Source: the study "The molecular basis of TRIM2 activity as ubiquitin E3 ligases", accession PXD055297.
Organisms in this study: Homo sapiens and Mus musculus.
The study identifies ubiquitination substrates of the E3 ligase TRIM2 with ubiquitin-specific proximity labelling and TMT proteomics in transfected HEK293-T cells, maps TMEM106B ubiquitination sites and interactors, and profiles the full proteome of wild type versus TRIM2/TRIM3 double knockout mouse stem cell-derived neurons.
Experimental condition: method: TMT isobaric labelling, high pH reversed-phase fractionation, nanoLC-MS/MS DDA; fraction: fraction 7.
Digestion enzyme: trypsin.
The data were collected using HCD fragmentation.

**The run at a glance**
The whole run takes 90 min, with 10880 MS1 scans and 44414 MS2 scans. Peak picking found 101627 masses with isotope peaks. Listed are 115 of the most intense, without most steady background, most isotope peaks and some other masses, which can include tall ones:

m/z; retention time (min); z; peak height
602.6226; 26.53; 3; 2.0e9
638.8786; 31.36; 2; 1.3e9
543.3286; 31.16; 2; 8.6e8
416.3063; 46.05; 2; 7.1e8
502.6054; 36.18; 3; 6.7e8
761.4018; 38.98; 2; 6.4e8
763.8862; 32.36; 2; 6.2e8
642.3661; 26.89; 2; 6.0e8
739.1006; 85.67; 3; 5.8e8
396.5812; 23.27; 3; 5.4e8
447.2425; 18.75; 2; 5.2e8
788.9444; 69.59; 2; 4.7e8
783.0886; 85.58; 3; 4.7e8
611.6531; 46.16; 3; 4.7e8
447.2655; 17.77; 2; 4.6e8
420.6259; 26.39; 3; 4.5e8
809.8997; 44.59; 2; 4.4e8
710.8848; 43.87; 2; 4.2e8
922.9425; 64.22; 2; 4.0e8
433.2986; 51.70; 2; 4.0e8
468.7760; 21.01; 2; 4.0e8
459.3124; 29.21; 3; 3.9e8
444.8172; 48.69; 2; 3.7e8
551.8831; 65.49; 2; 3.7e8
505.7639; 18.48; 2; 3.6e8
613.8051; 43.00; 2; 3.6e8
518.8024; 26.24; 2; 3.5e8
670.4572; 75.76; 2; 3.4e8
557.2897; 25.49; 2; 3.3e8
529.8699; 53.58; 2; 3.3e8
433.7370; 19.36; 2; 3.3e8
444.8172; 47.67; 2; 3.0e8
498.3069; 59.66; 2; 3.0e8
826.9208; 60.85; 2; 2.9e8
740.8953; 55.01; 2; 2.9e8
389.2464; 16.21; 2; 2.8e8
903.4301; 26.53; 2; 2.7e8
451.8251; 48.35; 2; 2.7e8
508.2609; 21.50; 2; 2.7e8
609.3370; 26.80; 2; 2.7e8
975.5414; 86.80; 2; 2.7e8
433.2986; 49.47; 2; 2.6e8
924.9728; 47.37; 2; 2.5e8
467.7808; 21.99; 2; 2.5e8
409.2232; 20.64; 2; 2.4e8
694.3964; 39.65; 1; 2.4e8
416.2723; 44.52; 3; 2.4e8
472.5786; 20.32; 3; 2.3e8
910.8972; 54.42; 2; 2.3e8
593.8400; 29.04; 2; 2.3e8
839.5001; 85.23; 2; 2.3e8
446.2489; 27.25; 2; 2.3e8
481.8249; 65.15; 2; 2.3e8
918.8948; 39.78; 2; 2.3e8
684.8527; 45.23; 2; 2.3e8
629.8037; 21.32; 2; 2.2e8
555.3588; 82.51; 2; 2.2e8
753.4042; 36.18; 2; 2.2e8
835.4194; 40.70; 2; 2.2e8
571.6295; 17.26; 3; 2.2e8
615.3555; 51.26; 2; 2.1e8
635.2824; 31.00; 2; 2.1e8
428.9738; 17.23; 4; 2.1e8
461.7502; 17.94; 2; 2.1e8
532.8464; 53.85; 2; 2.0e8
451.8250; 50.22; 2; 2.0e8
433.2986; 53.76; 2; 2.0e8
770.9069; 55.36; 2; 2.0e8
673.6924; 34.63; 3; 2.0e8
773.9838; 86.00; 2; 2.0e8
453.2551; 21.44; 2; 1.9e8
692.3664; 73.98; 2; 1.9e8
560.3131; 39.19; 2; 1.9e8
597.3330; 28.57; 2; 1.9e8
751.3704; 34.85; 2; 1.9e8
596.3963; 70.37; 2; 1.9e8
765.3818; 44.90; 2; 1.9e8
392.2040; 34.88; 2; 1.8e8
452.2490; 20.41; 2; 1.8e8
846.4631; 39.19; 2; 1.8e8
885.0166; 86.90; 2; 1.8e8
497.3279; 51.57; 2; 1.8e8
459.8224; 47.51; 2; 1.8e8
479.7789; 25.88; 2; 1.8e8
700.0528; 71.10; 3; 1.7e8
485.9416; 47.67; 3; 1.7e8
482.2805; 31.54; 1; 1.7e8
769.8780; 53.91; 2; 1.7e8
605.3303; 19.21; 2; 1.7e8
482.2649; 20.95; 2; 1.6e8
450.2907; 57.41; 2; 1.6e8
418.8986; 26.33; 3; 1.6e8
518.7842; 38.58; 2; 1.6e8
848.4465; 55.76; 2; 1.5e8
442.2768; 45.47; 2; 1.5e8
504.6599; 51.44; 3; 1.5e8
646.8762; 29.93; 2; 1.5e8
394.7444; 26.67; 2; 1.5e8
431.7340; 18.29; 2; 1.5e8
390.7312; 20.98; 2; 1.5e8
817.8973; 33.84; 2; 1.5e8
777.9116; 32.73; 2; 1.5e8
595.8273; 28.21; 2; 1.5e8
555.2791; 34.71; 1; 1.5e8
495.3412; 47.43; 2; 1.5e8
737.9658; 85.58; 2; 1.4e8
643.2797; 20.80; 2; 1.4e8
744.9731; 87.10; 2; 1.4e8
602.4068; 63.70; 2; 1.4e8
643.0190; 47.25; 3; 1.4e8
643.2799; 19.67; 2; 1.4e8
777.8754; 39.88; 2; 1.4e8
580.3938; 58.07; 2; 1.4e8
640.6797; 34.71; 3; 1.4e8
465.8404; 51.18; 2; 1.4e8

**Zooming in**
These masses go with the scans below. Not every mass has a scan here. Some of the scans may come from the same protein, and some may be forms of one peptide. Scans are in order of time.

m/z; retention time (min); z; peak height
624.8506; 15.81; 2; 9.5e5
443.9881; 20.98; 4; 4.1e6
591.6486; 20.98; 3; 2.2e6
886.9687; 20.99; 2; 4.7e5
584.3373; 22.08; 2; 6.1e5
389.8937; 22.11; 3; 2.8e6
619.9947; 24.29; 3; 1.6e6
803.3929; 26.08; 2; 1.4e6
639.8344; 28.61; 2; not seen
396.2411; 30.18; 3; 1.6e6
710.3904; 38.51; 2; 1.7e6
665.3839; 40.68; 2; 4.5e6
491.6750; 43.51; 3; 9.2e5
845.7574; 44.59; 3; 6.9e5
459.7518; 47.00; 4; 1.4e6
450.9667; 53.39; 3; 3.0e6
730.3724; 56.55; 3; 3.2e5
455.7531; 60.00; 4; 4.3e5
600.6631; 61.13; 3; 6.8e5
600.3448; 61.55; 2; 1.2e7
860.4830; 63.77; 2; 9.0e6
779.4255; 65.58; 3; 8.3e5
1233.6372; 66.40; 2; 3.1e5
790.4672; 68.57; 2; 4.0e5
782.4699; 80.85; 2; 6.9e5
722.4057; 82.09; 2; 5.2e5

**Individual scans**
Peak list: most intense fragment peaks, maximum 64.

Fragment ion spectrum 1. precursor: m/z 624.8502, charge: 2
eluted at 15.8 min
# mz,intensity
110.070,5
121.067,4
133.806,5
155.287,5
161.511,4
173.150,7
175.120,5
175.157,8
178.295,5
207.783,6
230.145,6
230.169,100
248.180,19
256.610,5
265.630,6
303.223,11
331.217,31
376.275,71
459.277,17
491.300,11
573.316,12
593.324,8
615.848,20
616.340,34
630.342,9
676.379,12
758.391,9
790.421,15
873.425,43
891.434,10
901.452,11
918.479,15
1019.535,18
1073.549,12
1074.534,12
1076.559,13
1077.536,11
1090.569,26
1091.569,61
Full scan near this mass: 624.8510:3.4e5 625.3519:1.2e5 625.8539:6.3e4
First choice: [TMT6plex]-TQNGQDK[TMT6plex], probability 99%
From: Activity-dependent neuroprotector homeobox protein (Adnp, Q9Z103)
Peak assignments: tag ion at 230.169 | a1 at 303.223 | b1 at 331.217 | y1 at 376.275 | b2 at 459.277 | y2 at 491.300 | b3 at 573.316 | precursor-H2O(2+) at 615.848 | precursor-NH3(2+) at 616.340 | b4 at 630.342 | y4 at 676.379 | b5 at 758.391 | y5 at 790.421 | b6 at 873.425 | y6-NH3 at 901.452 | y6 at 918.479

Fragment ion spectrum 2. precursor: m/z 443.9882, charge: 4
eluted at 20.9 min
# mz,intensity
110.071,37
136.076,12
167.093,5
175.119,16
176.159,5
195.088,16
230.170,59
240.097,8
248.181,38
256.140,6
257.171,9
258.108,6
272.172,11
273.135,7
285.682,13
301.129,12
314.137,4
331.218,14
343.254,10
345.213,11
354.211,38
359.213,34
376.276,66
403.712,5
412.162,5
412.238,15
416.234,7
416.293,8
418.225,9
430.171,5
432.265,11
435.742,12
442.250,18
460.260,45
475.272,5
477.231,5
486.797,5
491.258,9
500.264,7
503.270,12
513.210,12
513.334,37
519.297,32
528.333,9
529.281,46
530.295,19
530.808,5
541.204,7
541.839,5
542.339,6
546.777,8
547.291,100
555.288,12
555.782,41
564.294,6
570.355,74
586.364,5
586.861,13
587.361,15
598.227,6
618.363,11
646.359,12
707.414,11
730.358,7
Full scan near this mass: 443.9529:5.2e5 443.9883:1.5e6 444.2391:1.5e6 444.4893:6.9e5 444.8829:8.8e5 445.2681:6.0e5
First choice: [TMT6plex]-ETSVQEYHGHK[TMT6plex], probability 99%
From: Prolyl endopeptidase (Prep, Q9QUR6)
Peak assignments: immonium H at 110.071 | immonium Y at 136.076 | int. HG-CO at 167.093 | int. HG at 195.088 | tag ion at 230.170 | int. QE-H2O at 240.097 | y2(2+) at 257.171 | int. QE at 258.108 | int. YH-CO at 273.135 | y3(2+) at 285.682 | int. YH at 301.129 | a1 at 331.218 | y4(2+) at 354.211 | b1 at 359.213 | y1 at 376.276 | int. EYH-H2O at 412.162 | int. EYH at 430.171 | a2 at 432.265 | y5(2+) at 435.742 | b2-H2O at 442.250 | b2 at 460.260 | y6-H2O(2+) at 491.258 | y6(2+) at 500.264 | y2 at 513.334 | a3 at 519.297 | b3-H2O at 529.281 | b3 at 547.291 | y7-H2O(2+) at 555.288 | y7-NH3(2+) at 555.782 | y7(2+) at 564.294 | y3 at 570.355 | a4 at 618.363 | b4 at 646.359 | y4 at 707.414

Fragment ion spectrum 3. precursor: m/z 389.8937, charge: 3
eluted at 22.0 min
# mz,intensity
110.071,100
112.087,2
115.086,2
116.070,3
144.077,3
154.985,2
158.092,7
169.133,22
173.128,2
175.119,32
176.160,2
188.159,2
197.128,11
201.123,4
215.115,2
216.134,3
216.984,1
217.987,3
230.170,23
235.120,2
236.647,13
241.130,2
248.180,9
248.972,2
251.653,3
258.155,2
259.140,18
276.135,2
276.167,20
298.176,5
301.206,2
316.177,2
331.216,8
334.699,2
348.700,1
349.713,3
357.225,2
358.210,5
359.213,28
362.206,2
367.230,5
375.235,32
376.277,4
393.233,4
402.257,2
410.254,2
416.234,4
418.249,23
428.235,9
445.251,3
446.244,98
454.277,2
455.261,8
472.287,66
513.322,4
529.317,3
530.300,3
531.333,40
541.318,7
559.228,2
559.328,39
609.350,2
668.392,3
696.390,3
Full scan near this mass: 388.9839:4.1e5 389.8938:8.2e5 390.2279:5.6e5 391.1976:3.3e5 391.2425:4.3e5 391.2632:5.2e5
First choice: [TMT6plex]-ESLHPVTR, probability 99%
From: RING finger protein 214 (Rnf214, Q8BFU3)
Peak assignments: immonium H at 110.071 | immonium R-NH3 at 112.087 | y1-NH3 at 158.092 | int. PV-CO at 169.133 | int. SL-CO at 173.128 | y1 at 175.119 | int. PV at 197.128 | int. SL at 201.123 | tag ion at 230.170 | int. HP at 235.120 | y4(2+) at 236.647 | y2-H2O at 258.155 | y2-NH3 at 259.140 | y2 at 276.167 | int. PVT at 298.176 | a1 at 331.216 | b4(2+) at 348.700 | y3-H2O at 357.225 | y3-NH3 at 358.210 | b1 at 359.213 | y3 at 375.235 | a2 at 418.249 | b2-H2O at 428.235 | b2 at 446.244 | y4-H2O at 454.277 | y4-NH3 at 455.261 | y4 at 472.287 | a3 at 531.333 | b3-H2O at 541.318 | b3 at 559.328 | y5 at 609.350 | a4 at 668.392 | b4 at 696.390

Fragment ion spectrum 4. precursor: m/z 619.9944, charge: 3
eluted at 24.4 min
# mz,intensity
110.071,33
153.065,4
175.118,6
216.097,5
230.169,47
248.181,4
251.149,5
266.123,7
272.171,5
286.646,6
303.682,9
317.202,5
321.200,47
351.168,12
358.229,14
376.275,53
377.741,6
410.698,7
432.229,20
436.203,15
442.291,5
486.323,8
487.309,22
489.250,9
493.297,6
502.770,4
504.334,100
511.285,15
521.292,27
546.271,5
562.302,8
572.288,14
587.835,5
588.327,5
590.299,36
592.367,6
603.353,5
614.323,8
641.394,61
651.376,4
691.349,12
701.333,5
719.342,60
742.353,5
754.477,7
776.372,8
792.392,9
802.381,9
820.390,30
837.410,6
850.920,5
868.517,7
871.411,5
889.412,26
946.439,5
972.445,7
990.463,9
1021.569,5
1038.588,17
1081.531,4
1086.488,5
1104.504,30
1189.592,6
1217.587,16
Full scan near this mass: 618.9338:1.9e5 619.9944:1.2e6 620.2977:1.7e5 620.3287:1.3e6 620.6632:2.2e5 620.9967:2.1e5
First choice: [TMT6plex]-SDGTETS[Dehydrated]TNLHQK[TMT6plex], probability 85%
From: Prolyl endopeptidase (Prep, Q9QUR6)
Peak assignments: immonium H at 110.071 | int. TN at 216.097 | tag ion at 230.169 | int. LH at 251.149 | int. HQ at 266.123 | b1 at 317.202 | y3(2+) at 321.200 | y1 at 376.275 | y4(2+) at 377.741 | b2 at 432.229 | y2-H2O at 486.323 | y2-NH3 at 487.309 | b3 at 489.250 | y2 at 504.334 | y7-NH3(2+) at 511.285 | a4 at 562.302 | b4-H2O at 572.288 | b4 at 590.299 | precursor-NH3(3+) at 614.323 | y3 at 641.394 | a5 at 691.349 | b5-H2O at 701.333 | b5 at 719.342 | y4 at 754.477 | a6 at 792.392 | b6-H2O at 802.381 | b6 at 820.390 | y5 at 868.517 | b7 at 889.412 | b8-H2O at 972.445 | b8 at 990.463 | y7-NH3 at 1021.569 | y7 at 1038.588 | b9-H2O at 1086.488 | b9 at 1104.504 | a10 at 1189.592 | b10 at 1217.587

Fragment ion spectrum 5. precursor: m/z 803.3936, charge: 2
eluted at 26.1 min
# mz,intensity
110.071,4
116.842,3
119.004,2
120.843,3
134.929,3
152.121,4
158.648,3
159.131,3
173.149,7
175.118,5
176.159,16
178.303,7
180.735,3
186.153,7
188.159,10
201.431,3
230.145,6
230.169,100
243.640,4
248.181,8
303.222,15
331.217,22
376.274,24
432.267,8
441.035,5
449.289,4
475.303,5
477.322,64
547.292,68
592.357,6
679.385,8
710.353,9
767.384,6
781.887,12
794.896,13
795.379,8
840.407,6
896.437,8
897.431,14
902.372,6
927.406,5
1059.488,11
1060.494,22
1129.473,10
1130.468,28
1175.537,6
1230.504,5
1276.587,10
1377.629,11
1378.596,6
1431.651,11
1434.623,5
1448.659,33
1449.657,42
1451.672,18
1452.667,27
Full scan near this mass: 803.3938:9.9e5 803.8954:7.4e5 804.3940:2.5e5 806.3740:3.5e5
First choice: [TMT6plex]-TTDYGC[Carbamidomethyl]SDTK[TMT6plex], probability 99%
From: Prolyl endopeptidase (Prep, Q9QUR6)
Peak assignments: tag ion at 230.169 | a1 at 303.222 | b1 at 331.217 | y1 at 376.274 | b2 at 432.267 | y2 at 477.322 | b3 at 547.292 | y3 at 592.357 | y4 at 679.385 | b4 at 710.353 | b5 at 767.384 | precursor-NH3(2+) at 794.896 | y6 at 896.437 | b6 at 927.406 | y7 at 1059.488 | b8 at 1129.473 | b9 at 1230.504

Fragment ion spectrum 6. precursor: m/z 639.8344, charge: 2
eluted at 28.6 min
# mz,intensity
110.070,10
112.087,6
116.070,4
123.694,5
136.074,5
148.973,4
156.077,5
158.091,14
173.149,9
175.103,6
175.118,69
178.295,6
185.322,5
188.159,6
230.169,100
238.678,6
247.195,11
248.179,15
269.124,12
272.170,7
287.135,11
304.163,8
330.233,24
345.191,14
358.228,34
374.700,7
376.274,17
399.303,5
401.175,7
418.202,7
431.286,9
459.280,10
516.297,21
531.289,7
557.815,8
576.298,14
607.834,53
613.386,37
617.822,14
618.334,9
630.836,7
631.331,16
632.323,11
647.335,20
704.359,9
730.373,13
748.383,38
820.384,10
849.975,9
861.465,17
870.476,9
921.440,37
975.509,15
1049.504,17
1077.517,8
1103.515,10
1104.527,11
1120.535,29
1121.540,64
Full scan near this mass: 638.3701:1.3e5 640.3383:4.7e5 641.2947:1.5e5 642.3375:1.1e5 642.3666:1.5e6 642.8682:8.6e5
First choice: [TMT6plex]-QTGMTLNER, probability 99%
From: UAP56-interacting factor (Fyttd1, Q91Z49)
Peak assignments: immonium R-NH3 at 112.087 | y1-NH3 at 158.091 | y1 at 175.118 | tag ion at 230.169 | y2-NH3 at 287.135 | y2 at 304.163 | a1 at 330.233 | b1 at 358.228 | y3-NH3 at 401.175 | y3 at 418.202 | a2 at 431.286 | b2 at 459.280 | b3 at 516.297 | y4 at 531.289 | precursor-H2O(2+) at 630.836 | b4 at 647.335 | b5-H2O at 730.373 | b5 at 748.383 | y7 at 820.384 | b6 at 861.465 | y8 at 921.440 | b7 at 975.509

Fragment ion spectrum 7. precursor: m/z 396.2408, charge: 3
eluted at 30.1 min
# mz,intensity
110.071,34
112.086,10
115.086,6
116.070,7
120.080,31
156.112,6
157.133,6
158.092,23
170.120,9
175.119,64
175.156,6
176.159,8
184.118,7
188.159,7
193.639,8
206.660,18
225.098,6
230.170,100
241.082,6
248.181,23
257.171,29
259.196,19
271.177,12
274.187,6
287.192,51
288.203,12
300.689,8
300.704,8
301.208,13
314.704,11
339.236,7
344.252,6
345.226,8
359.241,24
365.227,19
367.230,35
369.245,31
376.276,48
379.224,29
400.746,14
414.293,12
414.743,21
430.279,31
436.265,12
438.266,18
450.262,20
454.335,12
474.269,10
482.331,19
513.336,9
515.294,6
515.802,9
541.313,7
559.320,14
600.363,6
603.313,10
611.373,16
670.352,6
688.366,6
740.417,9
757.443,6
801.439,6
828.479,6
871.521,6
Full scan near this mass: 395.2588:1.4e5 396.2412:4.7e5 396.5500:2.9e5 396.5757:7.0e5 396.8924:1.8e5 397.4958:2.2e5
First choice: [TMT6plex]-RLEEAALR, probability 99%
From: PAT complex subunit CCDC47 (Ccdc47, Q9D024)
Peak assignments: immonium R-NH3 at 112.086 | y1-NH3 at 158.092 | y1 at 175.119 | b1(2+) at 193.639 | tag ion at 230.170 | y2-NH3 at 271.177 | y2 at 288.203 | b3(2+) at 314.704 | y3 at 359.241 | b4(2+) at 379.224 | b5(2+) at 414.743 | y4 at 430.279 | b6(2+) at 450.262 | b2-NH3 at 482.331 | y5-H2O at 541.313 | y5 at 559.320 | b3-NH3 at 611.373 | y6-H2O at 670.352 | y6 at 688.366 | b4-NH3 at 740.417 | b4 at 757.443 | y7 at 801.439 | b5 at 828.479

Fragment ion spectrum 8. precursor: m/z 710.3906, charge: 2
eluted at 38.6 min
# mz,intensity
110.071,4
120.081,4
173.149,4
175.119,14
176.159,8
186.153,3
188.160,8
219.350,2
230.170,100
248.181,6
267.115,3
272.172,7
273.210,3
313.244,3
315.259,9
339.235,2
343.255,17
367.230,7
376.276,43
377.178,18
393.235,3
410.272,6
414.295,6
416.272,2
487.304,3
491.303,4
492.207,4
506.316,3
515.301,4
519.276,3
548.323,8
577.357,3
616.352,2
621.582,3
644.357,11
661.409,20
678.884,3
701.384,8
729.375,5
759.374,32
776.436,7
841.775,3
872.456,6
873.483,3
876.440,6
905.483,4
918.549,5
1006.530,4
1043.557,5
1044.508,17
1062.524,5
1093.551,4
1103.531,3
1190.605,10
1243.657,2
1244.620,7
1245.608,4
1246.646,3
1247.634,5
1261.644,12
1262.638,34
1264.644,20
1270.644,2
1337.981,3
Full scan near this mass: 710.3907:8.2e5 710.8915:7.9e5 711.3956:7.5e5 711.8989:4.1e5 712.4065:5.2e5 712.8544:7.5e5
First choice: [TMT6plex]-PSTEDLGDK[TMT6plex], probability 99%
From: Small ubiquitin-related modifier 1 (Sumo1, P63166)
Peak assignments: tag ion at 230.170 | y1 at 376.276 | a3 at 487.304 | y2 at 491.303 | b3 at 515.301 | y3 at 548.323 | y4 at 661.409 | precursor-H2O(2+) at 701.384 | b5 at 759.374 | y5 at 776.436 | b6 at 872.456 | y6 at 905.483 | y7 at 1006.530 | b8 at 1044.508 | y8 at 1093.551

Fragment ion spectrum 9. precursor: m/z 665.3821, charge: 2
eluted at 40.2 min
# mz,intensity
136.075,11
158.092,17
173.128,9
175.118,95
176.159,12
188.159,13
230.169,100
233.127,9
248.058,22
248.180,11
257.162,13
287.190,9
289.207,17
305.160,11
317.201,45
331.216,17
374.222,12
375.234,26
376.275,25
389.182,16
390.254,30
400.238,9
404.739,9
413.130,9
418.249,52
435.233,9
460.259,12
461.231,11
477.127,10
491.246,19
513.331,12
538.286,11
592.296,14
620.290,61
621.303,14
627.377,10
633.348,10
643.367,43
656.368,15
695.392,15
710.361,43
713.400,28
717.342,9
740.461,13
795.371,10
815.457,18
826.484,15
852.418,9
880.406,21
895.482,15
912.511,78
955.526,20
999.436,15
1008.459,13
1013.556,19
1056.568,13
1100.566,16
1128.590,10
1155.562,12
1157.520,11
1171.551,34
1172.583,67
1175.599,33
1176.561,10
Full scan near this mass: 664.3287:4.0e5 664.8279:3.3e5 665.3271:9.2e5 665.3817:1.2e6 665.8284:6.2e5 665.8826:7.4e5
First choice: [TMT6plex]-STPPTLETVR, probability 99%
From: RING finger protein 214 (Rnf214, Q8BFU3)
Peak assignments: y1-NH3 at 158.092 | y1 at 175.118 | tag ion at 230.169 | y2-NH3 at 257.162 | a1 at 289.207 | b1 at 317.201 | y3 at 375.234 | a2 at 390.254 | b2-H2O at 400.238 | b2 at 418.249 | int. PPTLE at 538.286 | precursor-H2O(2+) at 656.368 | b5-H2O at 695.392 | b5 at 713.400 | y7 at 815.457 | b6 at 826.484 | y8-NH3 at 895.482 | y8 at 912.511 | b7 at 955.526 | y9 at 1013.556 | b8 at 1056.568

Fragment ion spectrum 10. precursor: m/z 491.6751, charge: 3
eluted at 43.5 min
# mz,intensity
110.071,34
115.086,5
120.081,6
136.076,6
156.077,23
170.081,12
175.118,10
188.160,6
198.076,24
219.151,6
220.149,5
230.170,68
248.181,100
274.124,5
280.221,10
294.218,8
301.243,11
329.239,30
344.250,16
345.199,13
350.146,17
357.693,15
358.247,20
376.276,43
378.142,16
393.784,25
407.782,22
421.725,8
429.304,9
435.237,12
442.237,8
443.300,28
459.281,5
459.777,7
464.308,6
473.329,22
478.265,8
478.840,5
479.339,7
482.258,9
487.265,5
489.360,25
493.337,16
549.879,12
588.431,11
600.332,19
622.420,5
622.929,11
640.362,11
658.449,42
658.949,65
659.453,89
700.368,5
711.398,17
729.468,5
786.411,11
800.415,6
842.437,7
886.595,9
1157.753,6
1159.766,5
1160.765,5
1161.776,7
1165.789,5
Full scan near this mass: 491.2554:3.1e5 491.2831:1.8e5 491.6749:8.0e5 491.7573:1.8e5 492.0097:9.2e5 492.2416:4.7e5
First choice: [TMT6plex]-K[TMT6plex]QVAVLK[TMT6plex], probability 95%
From: UAP56-interacting factor (Fyttd1, Q91Z49)
Peak assignments: tag ion at 230.170 | b1(2+) at 294.218 | b2(2+) at 358.247 | y1 at 376.276 | b3(2+) at 407.782 | b4(2+) at 443.300 | y2 at 489.360 | y3 at 588.431 | y6 at 886.595

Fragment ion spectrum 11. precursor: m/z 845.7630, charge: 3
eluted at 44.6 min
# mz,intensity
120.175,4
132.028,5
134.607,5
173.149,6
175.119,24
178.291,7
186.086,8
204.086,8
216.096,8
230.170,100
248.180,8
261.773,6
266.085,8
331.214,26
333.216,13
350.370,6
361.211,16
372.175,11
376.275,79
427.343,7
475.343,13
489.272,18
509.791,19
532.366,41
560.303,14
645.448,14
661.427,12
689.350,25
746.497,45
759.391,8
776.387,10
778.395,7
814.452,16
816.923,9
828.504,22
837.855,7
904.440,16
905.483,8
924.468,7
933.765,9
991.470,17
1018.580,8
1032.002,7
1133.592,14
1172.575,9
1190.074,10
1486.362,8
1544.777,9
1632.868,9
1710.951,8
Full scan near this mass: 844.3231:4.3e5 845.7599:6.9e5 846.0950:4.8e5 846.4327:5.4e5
First choice: [TMT6plex]-MQAESQSPTNVDLEDK[TMT6plex]ER, probability 99%
From: 182 kDa tankyrase-1-binding protein (Tnks1bp1, P58871)
Peak assignments: y1 at 175.119 | tag ion at 230.170 | y3(2+) at 331.214 | a1 at 333.216 | b1 at 361.211 | b2 at 489.272 | y6(2+) at 509.791 | b3 at 560.303 | y3 at 661.427 | b4 at 689.350 | b5 at 776.387 | b6 at 904.440 | y5 at 905.483 | b7 at 991.470 | y6 at 1018.580 | y7 at 1133.592 | b17-NH3(2+) at 1172.575

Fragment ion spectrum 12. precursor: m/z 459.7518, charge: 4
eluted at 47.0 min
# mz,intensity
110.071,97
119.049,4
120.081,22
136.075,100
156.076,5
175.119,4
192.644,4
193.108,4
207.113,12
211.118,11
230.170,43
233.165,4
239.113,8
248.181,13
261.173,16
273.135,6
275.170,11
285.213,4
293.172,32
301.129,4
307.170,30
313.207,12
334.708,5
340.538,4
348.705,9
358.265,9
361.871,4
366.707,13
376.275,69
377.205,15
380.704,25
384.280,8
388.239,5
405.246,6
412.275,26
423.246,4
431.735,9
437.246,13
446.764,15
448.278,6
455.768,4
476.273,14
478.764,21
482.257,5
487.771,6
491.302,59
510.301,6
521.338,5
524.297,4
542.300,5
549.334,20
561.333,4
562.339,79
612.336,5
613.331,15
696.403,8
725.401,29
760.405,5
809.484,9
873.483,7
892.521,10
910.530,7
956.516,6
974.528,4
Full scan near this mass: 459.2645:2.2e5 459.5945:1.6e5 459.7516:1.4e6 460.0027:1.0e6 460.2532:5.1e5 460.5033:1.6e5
First choice: [TMT6plex]-M[Oxidation]VHFLTHYADK[TMT6plex], probability 99%
From: PAT complex subunit CCDC47 (Ccdc47, Q9D024)
Peak assignments: immonium H at 110.071 | immonium F at 120.081 | immonium Y at 136.075 | int. TH-CO at 211.118 | tag ion at 230.170 | int. TH at 239.113 | int. HY-CO at 273.135 | int. HY at 301.129 | b3(2+) at 307.170 | y1-H2O at 358.265 | y1 at 376.275 | b1 at 377.205 | b4(2+) at 380.704 | b2-CH4SO at 412.275 | y5(2+) at 431.735 | b5(2+) at 437.246 | a2 at 448.278 | b2 at 476.273 | b6-H2O(2+) at 478.764 | y6(2+) at 482.257 | b6(2+) at 487.771 | y2 at 491.302 | b3-CH4SO at 549.334 | y3 at 562.339 | y8(2+) at 612.336 | b3 at 613.331 | b4-CH4SO at 696.403 | y4 at 725.401 | b4 at 760.405 | b5-CH4SO at 809.484 | b5 at 873.483 | b6-CH4SO at 910.530 | b6-H2O at 956.516 | b6 at 974.528

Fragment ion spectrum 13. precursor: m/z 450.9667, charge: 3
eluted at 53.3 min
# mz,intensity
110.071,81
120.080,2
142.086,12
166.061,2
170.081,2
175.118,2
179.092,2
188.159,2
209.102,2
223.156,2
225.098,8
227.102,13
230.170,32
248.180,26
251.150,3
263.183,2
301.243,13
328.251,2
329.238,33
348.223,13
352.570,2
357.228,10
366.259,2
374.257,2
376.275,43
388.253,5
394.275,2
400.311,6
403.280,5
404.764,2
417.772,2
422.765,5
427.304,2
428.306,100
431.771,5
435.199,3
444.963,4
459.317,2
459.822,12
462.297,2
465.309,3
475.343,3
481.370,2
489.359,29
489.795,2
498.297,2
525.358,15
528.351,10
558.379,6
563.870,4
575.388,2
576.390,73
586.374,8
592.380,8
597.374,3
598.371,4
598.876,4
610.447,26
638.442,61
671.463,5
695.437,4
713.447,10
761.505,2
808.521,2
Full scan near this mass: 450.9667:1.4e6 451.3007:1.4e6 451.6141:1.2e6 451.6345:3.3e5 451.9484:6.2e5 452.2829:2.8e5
First choice: [TMT6plex]-VVPLHSLK[TMT6plex], probability 99%
From: Prolyl endopeptidase (Prep, Q9QUR6)
Peak assignments: immonium H at 110.071 | int. LH-CO at 223.156 | int. HS at 225.098 | tag ion at 230.170 | int. LH at 251.150 | a1 at 301.243 | b1 at 329.238 | y4-H2O(2+) at 348.223 | y4(2+) at 357.228 | y1 at 376.275 | b5(2+) at 388.253 | a2 at 400.311 | y5-H2O(2+) at 404.764 | b6-H2O(2+) at 422.765 | b2 at 428.306 | b6(2+) at 431.771 | precursor-H2O(3+) at 444.963 | y6(2+) at 462.297 | y2 at 489.359 | b3 at 525.358 | y3-H2O at 558.379 | y3 at 576.390 | a4 at 610.447 | b4 at 638.442 | y4-H2O at 695.437 | y4 at 713.447 | y5-H2O at 808.521

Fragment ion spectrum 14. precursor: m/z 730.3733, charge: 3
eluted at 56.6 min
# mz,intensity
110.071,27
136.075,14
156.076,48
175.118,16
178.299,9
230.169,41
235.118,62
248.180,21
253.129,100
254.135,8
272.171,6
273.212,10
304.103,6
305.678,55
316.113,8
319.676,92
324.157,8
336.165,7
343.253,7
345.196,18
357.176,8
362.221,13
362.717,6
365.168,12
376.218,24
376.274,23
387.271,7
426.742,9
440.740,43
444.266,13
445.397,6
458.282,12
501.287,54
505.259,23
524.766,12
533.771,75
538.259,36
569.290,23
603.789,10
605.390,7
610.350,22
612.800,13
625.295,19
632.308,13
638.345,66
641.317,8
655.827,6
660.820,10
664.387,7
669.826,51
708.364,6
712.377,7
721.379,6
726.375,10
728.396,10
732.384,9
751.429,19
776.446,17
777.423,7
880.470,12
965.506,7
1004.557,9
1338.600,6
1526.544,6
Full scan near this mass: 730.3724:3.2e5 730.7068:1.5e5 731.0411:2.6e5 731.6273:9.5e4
First choice: [TMT6plex]-DVGHLEEGASGGLLSPSTPH, probability 99%
From: 182 kDa tankyrase-1-binding protein (Tnks1bp1, P58871)
Peak assignments: immonium H at 110.071 | y1 at 156.076 | tag ion at 230.169 | y2-H2O at 235.118 | y2 at 253.129 | int. EEG at 316.113 | b4(2+) at 319.676 | y3-H2O at 336.165 | b1 at 345.196 | b5(2+) at 376.218 | b6(2+) at 440.740 | b2 at 444.266 | b3 at 501.287 | b7(2+) at 505.259 | b8-H2O(2+) at 524.766 | b8(2+) at 533.771 | y5 at 538.259 | b9(2+) at 569.290 | a4 at 610.350 | b10(2+) at 612.800 | y6 at 625.295 | b11-H2O(2+) at 632.308 | b4 at 638.345 | b11(2+) at 641.317 | b12-H2O(2+) at 660.820 | b12(2+) at 669.826 | b13(2+) at 726.375 | b5 at 751.429 | b6 at 880.470 | y10 at 965.506

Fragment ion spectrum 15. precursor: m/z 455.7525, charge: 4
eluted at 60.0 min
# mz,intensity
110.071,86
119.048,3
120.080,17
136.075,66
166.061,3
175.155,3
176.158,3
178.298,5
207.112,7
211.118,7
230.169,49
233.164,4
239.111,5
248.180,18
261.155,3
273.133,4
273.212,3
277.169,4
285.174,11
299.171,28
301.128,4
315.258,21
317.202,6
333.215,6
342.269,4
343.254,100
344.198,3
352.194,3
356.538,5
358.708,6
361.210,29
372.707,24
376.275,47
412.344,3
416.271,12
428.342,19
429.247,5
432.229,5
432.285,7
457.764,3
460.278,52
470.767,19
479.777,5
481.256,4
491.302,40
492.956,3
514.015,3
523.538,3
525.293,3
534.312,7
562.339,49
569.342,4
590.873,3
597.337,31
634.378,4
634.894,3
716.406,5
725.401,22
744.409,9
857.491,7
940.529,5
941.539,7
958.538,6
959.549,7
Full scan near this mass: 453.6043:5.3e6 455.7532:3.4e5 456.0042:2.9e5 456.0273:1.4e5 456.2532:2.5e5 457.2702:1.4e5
Against scan 12, this peptide measures about 16.00 Da lighter. Shared peaks include that scan's y1, y2, y3 and y4. Shifted by that mass, divided by the ion's charge: scan 12's b1 to 361.210, b2 to 460.278, b3 to 597.337, b3(2+) to 299.171, b4 to 744.409.
First choice: [TMT6plex]-MVHFLTHYADK[TMT6plex], probability 99%
From: PAT complex subunit CCDC47 (Ccdc47, Q9D024)
Peak assignments: immonium H at 110.071 | immonium F at 120.080 | immonium Y at 136.075 | int. TH-CO at 211.118 | tag ion at 230.169 | int. TH at 239.111 | int. HY-CO at 273.133 | b3(2+) at 299.171 | int. HY at 301.128 | a1 at 333.215 | b1 at 361.210 | b4(2+) at 372.707 | y1 at 376.275 | b5(2+) at 429.247 | a2 at 432.285 | b2 at 460.278 | b6-H2O(2+) at 470.767 | b6(2+) at 479.777 | y2 at 491.302 | y3 at 562.339 | a3 at 569.342 | b3 at 597.337 | a4 at 716.406 | y4 at 725.401 | b4 at 744.409 | b5 at 857.491 | b6-H2O at 940.529 | b6 at 958.538 | b6 M+1 at 959.549

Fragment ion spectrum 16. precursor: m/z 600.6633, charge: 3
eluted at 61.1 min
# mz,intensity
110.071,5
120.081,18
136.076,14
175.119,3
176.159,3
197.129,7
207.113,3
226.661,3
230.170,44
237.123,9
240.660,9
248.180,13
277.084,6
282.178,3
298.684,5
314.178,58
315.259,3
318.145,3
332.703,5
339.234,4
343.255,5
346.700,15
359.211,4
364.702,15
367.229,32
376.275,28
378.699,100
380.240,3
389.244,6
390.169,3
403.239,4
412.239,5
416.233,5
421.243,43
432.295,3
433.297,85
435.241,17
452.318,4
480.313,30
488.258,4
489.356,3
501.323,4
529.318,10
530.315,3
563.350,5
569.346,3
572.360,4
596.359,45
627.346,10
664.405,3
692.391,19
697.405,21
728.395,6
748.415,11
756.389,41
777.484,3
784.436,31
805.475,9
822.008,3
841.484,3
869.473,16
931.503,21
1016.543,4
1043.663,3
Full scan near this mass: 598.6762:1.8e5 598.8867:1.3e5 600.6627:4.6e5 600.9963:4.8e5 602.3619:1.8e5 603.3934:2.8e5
First choice: [TMT6plex]-HIM[Oxidation]EIFSTYGK[TMT6plex], probability 99%
From: RNA-binding protein with serine-rich domain 1 (Rnps1, Q99M28)
Peak assignments: immonium H at 110.071 | immonium F at 120.081 | immonium Y at 136.076 | tag ion at 230.170 | b2(2+) at 240.660 | int. M[Oxidation]E at 277.084 | y3(2+) at 298.684 | b3(2+) at 314.178 | a1 at 339.234 | b1 at 367.229 | y1 at 376.275 | b4(2+) at 378.699 | int. IM[Oxidation]E at 390.169 | y2 at 433.297 | b5(2+) at 435.241 | a2 at 452.318 | b2 at 480.313 | b3-CH4SO at 563.350 | y3 at 596.359 | b3 at 627.346 | b4-CH4SO at 692.391 | y4 at 697.405 | a4 at 728.395 | b4 at 756.389 | y5 at 784.436 | b5-CH4SO at 805.475 | a5 at 841.484 | b5 at 869.473 | y6 at 931.503 | b6 at 1016.543

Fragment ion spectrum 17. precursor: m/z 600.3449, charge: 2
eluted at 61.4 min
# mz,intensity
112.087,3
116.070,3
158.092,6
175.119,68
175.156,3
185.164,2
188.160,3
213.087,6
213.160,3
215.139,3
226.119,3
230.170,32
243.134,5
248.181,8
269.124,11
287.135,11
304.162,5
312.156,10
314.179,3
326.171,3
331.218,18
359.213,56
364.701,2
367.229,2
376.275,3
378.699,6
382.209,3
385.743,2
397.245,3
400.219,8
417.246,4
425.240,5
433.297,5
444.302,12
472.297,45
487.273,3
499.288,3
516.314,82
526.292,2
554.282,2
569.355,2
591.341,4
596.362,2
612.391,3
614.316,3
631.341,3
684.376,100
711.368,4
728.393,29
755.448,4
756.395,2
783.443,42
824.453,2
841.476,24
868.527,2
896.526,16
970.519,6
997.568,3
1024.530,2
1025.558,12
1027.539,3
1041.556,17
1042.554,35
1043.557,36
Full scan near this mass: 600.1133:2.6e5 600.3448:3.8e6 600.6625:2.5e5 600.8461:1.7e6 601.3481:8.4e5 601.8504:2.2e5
First choice: [TMT6plex]-ELPDVLER, probability 99%
From: Prolyl endopeptidase (Prep, Q9QUR6)
Peak assignments: immonium R-NH3 at 112.087 | y1-NH3 at 158.092 | y1 at 175.119 | int. VL-CO at 185.164 | int. PD at 213.087 | int. VL at 213.160 | int. LE-CO at 215.139 | tag ion at 230.170 | int. LE at 243.134 | y2-NH3 at 287.135 | y2 at 304.162 | int. PDV at 312.156 | int. LPD at 326.171 | a1 at 331.218 | b1 at 359.213 | y6(2+) at 364.701 | y3-NH3 at 400.219 | y3 at 417.246 | int. LPDV at 425.240 | a2 at 444.302 | b2 at 472.297 | y4-NH3 at 499.288 | y4 at 516.314 | int. PDVLE at 554.282 | b3 at 569.355 | precursor-H2O(2+) at 591.341 | y5-NH3 at 614.316 | y5 at 631.341 | b4 at 684.376 | y6-NH3 at 711.368 | y6 at 728.393 | a5 at 755.448 | b5 at 783.443 | y7-NH3 at 824.453 | y7 at 841.476 | a6 at 868.527 | b6 at 896.526

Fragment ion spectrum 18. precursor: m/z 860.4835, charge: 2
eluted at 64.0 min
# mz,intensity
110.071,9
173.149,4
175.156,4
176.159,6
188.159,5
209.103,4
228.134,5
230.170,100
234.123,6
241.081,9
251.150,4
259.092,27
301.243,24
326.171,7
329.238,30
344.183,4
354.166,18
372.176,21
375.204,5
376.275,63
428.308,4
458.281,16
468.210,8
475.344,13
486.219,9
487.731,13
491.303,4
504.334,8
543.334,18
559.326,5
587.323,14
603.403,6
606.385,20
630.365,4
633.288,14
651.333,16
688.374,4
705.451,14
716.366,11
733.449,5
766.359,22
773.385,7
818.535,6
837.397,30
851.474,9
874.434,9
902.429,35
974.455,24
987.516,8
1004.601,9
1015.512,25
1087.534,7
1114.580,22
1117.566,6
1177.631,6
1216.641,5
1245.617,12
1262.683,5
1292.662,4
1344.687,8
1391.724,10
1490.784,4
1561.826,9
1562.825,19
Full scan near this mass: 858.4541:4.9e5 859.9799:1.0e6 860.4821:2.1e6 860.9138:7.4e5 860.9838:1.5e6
First choice: [TMT6plex]-VEEEGEIVMVK[TMT6plex], probability 99%
From: Rap guanine nucleotide exchange factor 2 (Rapgef2, Q8CHG7)
Peak assignments: tag ion at 230.170 | int. EE-H2O at 241.081 | int. EE at 259.092 | a1 at 301.243 | b1 at 329.238 | y1 at 376.275 | b2 at 458.281 | y2 at 475.344 | a3 at 559.326 | b3 at 587.323 | y3 at 606.385 | a4 at 688.374 | y4 at 705.451 | b4 at 716.366 | b5 at 773.385 | y5 at 818.535 | precursor-H2O(2+) at 851.474 | a6 at 874.434 | b6 at 902.429 | a7 at 987.516 | y7 at 1004.601 | b7 at 1015.512 | b8 at 1114.580 | b9 at 1245.617 | y9 at 1262.683 | b10 at 1344.687 | y10 at 1391.724

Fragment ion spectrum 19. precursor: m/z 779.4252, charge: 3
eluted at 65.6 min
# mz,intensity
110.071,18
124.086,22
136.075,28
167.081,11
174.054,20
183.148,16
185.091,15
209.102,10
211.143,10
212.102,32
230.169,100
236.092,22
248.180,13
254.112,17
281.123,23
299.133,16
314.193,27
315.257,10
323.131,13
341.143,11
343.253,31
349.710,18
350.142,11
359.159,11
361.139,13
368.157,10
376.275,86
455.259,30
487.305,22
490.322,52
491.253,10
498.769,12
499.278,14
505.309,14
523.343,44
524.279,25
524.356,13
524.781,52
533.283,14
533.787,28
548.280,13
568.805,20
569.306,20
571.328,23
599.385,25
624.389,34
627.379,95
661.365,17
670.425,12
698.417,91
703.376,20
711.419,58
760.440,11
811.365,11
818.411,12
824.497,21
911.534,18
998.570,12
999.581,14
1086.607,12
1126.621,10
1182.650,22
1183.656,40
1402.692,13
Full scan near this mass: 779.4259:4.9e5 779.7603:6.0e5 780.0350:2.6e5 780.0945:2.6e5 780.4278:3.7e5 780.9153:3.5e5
First choice: [TMT6plex]-IFHAPNSSAPSSSLSTFK[TMT6plex], probability 99%
From: Activity-dependent neuroprotector homeobox protein (Adnp, Q9Z103)
Peak assignments: immonium H at 110.071 | int. PS-H2O at 167.081 | int. PS at 185.091 | int. HA at 209.102 | int. PN at 212.102 | tag ion at 230.169 | int. PNS-H2O at 281.123 | int. PNS at 299.133 | b3(2+) at 314.193 | a1 at 315.257 | b1 at 343.253 | b4(2+) at 349.710 | y1 at 376.275 | b6(2+) at 455.259 | b2 at 490.322 | b7(2+) at 498.769 | y2 at 523.343 | b8-H2O(2+) at 533.283 | b9-H2O(2+) at 568.805 | b9-H2O(2+) M+1 at 569.306 | a3 at 599.385 | y3 at 624.389 | b3 at 627.379 | a4 at 670.425 | b4 at 698.417 | y4 at 711.419 | y5 at 824.497 | y6 at 911.534 | y7 at 998.570 | y7 M+1 at 999.581 | y9 at 1182.650

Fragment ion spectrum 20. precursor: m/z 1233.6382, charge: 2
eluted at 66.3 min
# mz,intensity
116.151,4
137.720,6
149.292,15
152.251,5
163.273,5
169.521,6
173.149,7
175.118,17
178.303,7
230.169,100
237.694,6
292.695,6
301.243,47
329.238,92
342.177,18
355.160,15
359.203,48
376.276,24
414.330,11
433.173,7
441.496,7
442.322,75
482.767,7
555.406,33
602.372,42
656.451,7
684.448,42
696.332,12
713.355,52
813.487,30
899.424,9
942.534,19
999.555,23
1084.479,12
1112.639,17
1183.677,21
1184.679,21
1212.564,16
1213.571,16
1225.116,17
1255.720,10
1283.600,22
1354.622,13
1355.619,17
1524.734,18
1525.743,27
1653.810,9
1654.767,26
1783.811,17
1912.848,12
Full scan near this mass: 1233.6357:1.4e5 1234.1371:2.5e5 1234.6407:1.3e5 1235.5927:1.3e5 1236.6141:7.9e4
First choice: [TMT6plex]-VLLEEEGLAAGAGQGEPQEPSR, probability 99%
From: 182 kDa tankyrase-1-binding protein (Tnks1bp1, P58871)
Peak assignments: y1 at 175.118 | tag ion at 230.169 | a1 at 301.243 | b1 at 329.238 | y3-NH3 at 342.177 | int. EPQ at 355.160 | y3 at 359.203 | a2 at 414.330 | b2 at 442.322 | b3 at 555.406 | a4 at 656.451 | b4 at 684.448 | y6-NH3 at 696.332 | y6 at 713.355 | b5 at 813.487 | y8 at 899.424 | b6 at 942.534 | b7 at 999.555 | b8 at 1112.639 | b9 at 1183.677 | b9 M+1 at 1184.679 | y12 at 1212.564 | y12 M+1 at 1213.571 | precursor-NH3(2+) at 1225.116 | y13 at 1283.600 | y14 at 1354.622 | y14 M+1 at 1355.619 | y16 at 1524.734 | y16 M+1 at 1525.743

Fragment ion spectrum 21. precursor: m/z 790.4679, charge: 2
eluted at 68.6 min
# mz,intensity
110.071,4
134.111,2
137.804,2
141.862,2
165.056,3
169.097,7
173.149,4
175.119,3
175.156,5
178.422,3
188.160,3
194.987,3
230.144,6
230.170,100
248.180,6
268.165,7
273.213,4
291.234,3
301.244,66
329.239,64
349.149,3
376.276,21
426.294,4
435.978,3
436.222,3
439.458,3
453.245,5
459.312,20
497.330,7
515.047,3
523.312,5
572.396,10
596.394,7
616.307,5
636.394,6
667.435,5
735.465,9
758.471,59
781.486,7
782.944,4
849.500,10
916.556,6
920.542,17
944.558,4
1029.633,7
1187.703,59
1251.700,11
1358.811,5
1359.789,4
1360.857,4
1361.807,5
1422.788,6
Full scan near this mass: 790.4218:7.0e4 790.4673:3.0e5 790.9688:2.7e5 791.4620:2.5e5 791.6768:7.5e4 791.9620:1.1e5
First choice: [TMT6plex]-VPAVANYIM[Oxidation]K[TMT6plex], probability 99%
From: Activity-dependent neuroprotector homeobox protein (Adnp, Q9Z103)
Peak assignments: tag ion at 230.170 | int. PAV at 268.165 | a1 at 301.244 | b1 at 329.239 | int. ANY at 349.149 | y1 at 376.276 | b2 at 426.294 | int. PAVAN at 453.245 | y2-CH4SO at 459.312 | b3 at 497.330 | y2 at 523.312 | y3-CH4SO at 572.396 | b4 at 596.394 | int. PAVANY at 616.307 | y3 at 636.394 | b5 at 667.435 | y4-CH4SO at 735.465 | precursor-CH4SO(2+) at 758.471 | b6 at 781.486 | y5-CH4SO at 849.500 | y6-CH4SO at 920.542 | y9-CH4SO at 1187.703 | y9 at 1251.700

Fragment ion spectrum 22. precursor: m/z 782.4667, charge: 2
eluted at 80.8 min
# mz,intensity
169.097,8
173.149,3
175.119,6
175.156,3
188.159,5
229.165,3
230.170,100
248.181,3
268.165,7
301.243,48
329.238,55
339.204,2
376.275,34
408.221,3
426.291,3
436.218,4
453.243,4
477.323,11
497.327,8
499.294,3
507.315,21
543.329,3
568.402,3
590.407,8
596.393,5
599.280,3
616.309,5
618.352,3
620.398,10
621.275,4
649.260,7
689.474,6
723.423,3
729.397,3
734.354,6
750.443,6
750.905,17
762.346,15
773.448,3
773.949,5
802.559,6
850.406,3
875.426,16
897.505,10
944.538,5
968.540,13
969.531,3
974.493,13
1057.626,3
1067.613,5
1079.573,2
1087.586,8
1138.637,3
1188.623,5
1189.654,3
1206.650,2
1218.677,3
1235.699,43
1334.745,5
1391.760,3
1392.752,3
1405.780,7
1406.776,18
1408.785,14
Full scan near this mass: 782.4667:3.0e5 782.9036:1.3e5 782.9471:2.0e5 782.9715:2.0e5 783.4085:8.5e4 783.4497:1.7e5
Compared with scan 21, the neutral mass is about 16.00 Da lighter. The peaks in common include scan 21's b1, b2, b3, b4 and y1. Moved by the same mass: scan 21's y2 to 507.315, y3 to 620.398, y9 to 1235.699.
First choice: [TMT6plex]-VPAVANYIMK[TMT6plex], probability 99%
From: Activity-dependent neuroprotector homeobox protein (Adnp, Q9Z103)
Peak assignments: int. PA at 169.097 | tag ion at 230.170 | int. PAV at 268.165 | a1 at 301.243 | b1 at 329.238 | int. PAVA at 339.204 | y1 at 376.275 | b2 at 426.291 | int. PAVAN at 453.243 | b3 at 497.327 | y2 at 507.315 | a4 at 568.402 | b4 at 596.393 | int. PAVANY at 616.309 | y9(2+) at 618.352 | y3 at 620.398 | precursor-NH3(2+) at 773.949 | y5 at 897.505 | b7 at 944.538 | y6 at 968.540 | b8 at 1057.626 | y7 at 1067.613 | y8 at 1138.637 | y9-NH3 at 1218.677 | y9 at 1235.699

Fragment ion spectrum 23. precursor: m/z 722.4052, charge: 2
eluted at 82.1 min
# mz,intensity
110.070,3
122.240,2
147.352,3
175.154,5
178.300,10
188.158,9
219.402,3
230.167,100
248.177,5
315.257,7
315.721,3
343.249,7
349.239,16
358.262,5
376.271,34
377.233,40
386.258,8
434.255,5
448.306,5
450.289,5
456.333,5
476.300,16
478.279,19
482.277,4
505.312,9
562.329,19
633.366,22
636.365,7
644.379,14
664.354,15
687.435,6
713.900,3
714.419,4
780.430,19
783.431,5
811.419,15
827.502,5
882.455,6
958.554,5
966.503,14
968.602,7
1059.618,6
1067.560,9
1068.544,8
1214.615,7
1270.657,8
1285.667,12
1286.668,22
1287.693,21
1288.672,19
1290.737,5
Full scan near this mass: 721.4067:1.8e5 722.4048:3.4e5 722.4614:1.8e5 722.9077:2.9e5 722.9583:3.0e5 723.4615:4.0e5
First choice: [TMT6plex]-FTWFAGEK[TMT6plex], probability 99%
From: Glutathione S-transferase Mu 5 (Gstm5, P48774)
Peak assignments: tag ion at 230.167 | a1 at 349.239 | y1-H2O at 358.262 | y1 at 376.271 | b1 at 377.233 | a2 at 450.289 | b2 at 478.279 | y2 at 505.312 | y3 at 562.329 | y4 at 633.366 | a3 at 636.365 | b3 at 664.354 | y5 at 780.430 | a4 at 783.431 | b4 at 811.419 | b5 at 882.455 | y6 at 966.503 | y7 at 1067.560

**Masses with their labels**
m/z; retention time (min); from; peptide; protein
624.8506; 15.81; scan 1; [TMT6plex]-TQNGQDK[TMT6plex]; Adnp
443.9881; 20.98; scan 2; [TMT6plex]-ETSVQEYHGHK[TMT6plex]; Prep
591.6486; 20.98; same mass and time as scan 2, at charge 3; [TMT6plex]-ETSVQEYHGHK[TMT6plex]; Prep
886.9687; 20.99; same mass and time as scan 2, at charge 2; [TMT6plex]-ETSVQEYHGHK[TMT6plex]; Prep
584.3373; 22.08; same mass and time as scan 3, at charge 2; [TMT6plex]-ESLHPVTR; Rnf214
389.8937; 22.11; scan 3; [TMT6plex]-ESLHPVTR; Rnf214
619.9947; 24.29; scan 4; [TMT6plex]-SDGTETS[Dehydrated]TNLHQK[TMT6plex]; Prep
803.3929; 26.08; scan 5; [TMT6plex]-TTDYGC[Carbamidomethyl]SDTK[TMT6plex]; Prep
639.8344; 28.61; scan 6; [TMT6plex]-QTGMTLNER; Fyttd1
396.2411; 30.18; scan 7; [TMT6plex]-RLEEAALR; Ccdc47
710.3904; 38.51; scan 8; [TMT6plex]-PSTEDLGDK[TMT6plex]; Sumo1
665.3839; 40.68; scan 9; [TMT6plex]-STPPTLETVR; Rnf214
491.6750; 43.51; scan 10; [TMT6plex]-K[TMT6plex]QVAVLK[TMT6plex]; Fyttd1
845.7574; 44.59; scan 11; [TMT6plex]-MQAESQSPTNVDLEDK[TMT6plex]ER; Tnks1bp1
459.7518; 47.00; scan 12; [TMT6plex]-M[Oxidation]VHFLTHYADK[TMT6plex]; Ccdc47
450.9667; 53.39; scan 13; [TMT6plex]-VVPLHSLK[TMT6plex]; Prep
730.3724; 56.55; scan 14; [TMT6plex]-DVGHLEEGASGGLLSPSTPH; Tnks1bp1
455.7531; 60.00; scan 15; [TMT6plex]-MVHFLTHYADK[TMT6plex]; Ccdc47
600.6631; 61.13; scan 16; [TMT6plex]-HIM[Oxidation]EIFSTYGK[TMT6plex]; Rnps1
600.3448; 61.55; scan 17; [TMT6plex]-ELPDVLER; Prep
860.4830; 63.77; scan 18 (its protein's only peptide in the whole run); [TMT6plex]-VEEEGEIVMVK[TMT6plex]; Rapgef2 (rests on one peptide)
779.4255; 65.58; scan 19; [TMT6plex]-IFHAPNSSAPSSSLSTFK[TMT6plex]; Adnp
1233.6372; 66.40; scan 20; [TMT6plex]-VLLEEEGLAAGAGQGEPQEPSR; Tnks1bp1
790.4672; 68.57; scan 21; [TMT6plex]-VPAVANYIM[Oxidation]K[TMT6plex]; Adnp
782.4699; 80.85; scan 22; [TMT6plex]-VPAVANYIMK[TMT6plex]; Adnp
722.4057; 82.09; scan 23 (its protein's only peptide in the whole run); [TMT6plex]-FTWFAGEK[TMT6plex]; Gstm5 (rests on one peptide)

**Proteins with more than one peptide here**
- Scans 1, 19, 21 and 22: 3 peptides of Activity-dependent neuroprotector homeobox protein (Adnp, Q9Z103). These scans cover residues 127-144, 473-482 and 692-698 of its 1108 residues.
- Scans 2, 4, 5, 13 and 17: 5 peptides of Prolyl endopeptidase (Prep, Q9QUR6). These scans cover residues 13-23, 163-170, 197-209, 596-605 and 644-651 of its 710 residues.
- Scans 3 and 9: 2 peptides of RING finger protein 214 (Rnf214, Q8BFU3). These scans cover residues 126-133 and 383-392 of its 668 residues.
- Scans 6 and 10: 2 peptides of UAP56-interacting factor (Fyttd1, Q91Z49). These scans cover residues 151-157 and 285-293 of its 317 residues.
- Scans 7, 12 and 15: 2 peptides of PAT complex subunit CCDC47 (Ccdc47, Q9D024). These scans cover residues 317-327 and 455-462 of its 483 residues.
- Scans 11, 14 and 20: 3 peptides of 182 kDa tankyrase-1-binding protein (Tnks1bp1, P58871). These scans cover residues 1008-1027, 1057-1074 and 1470-1491 of its 1720 residues.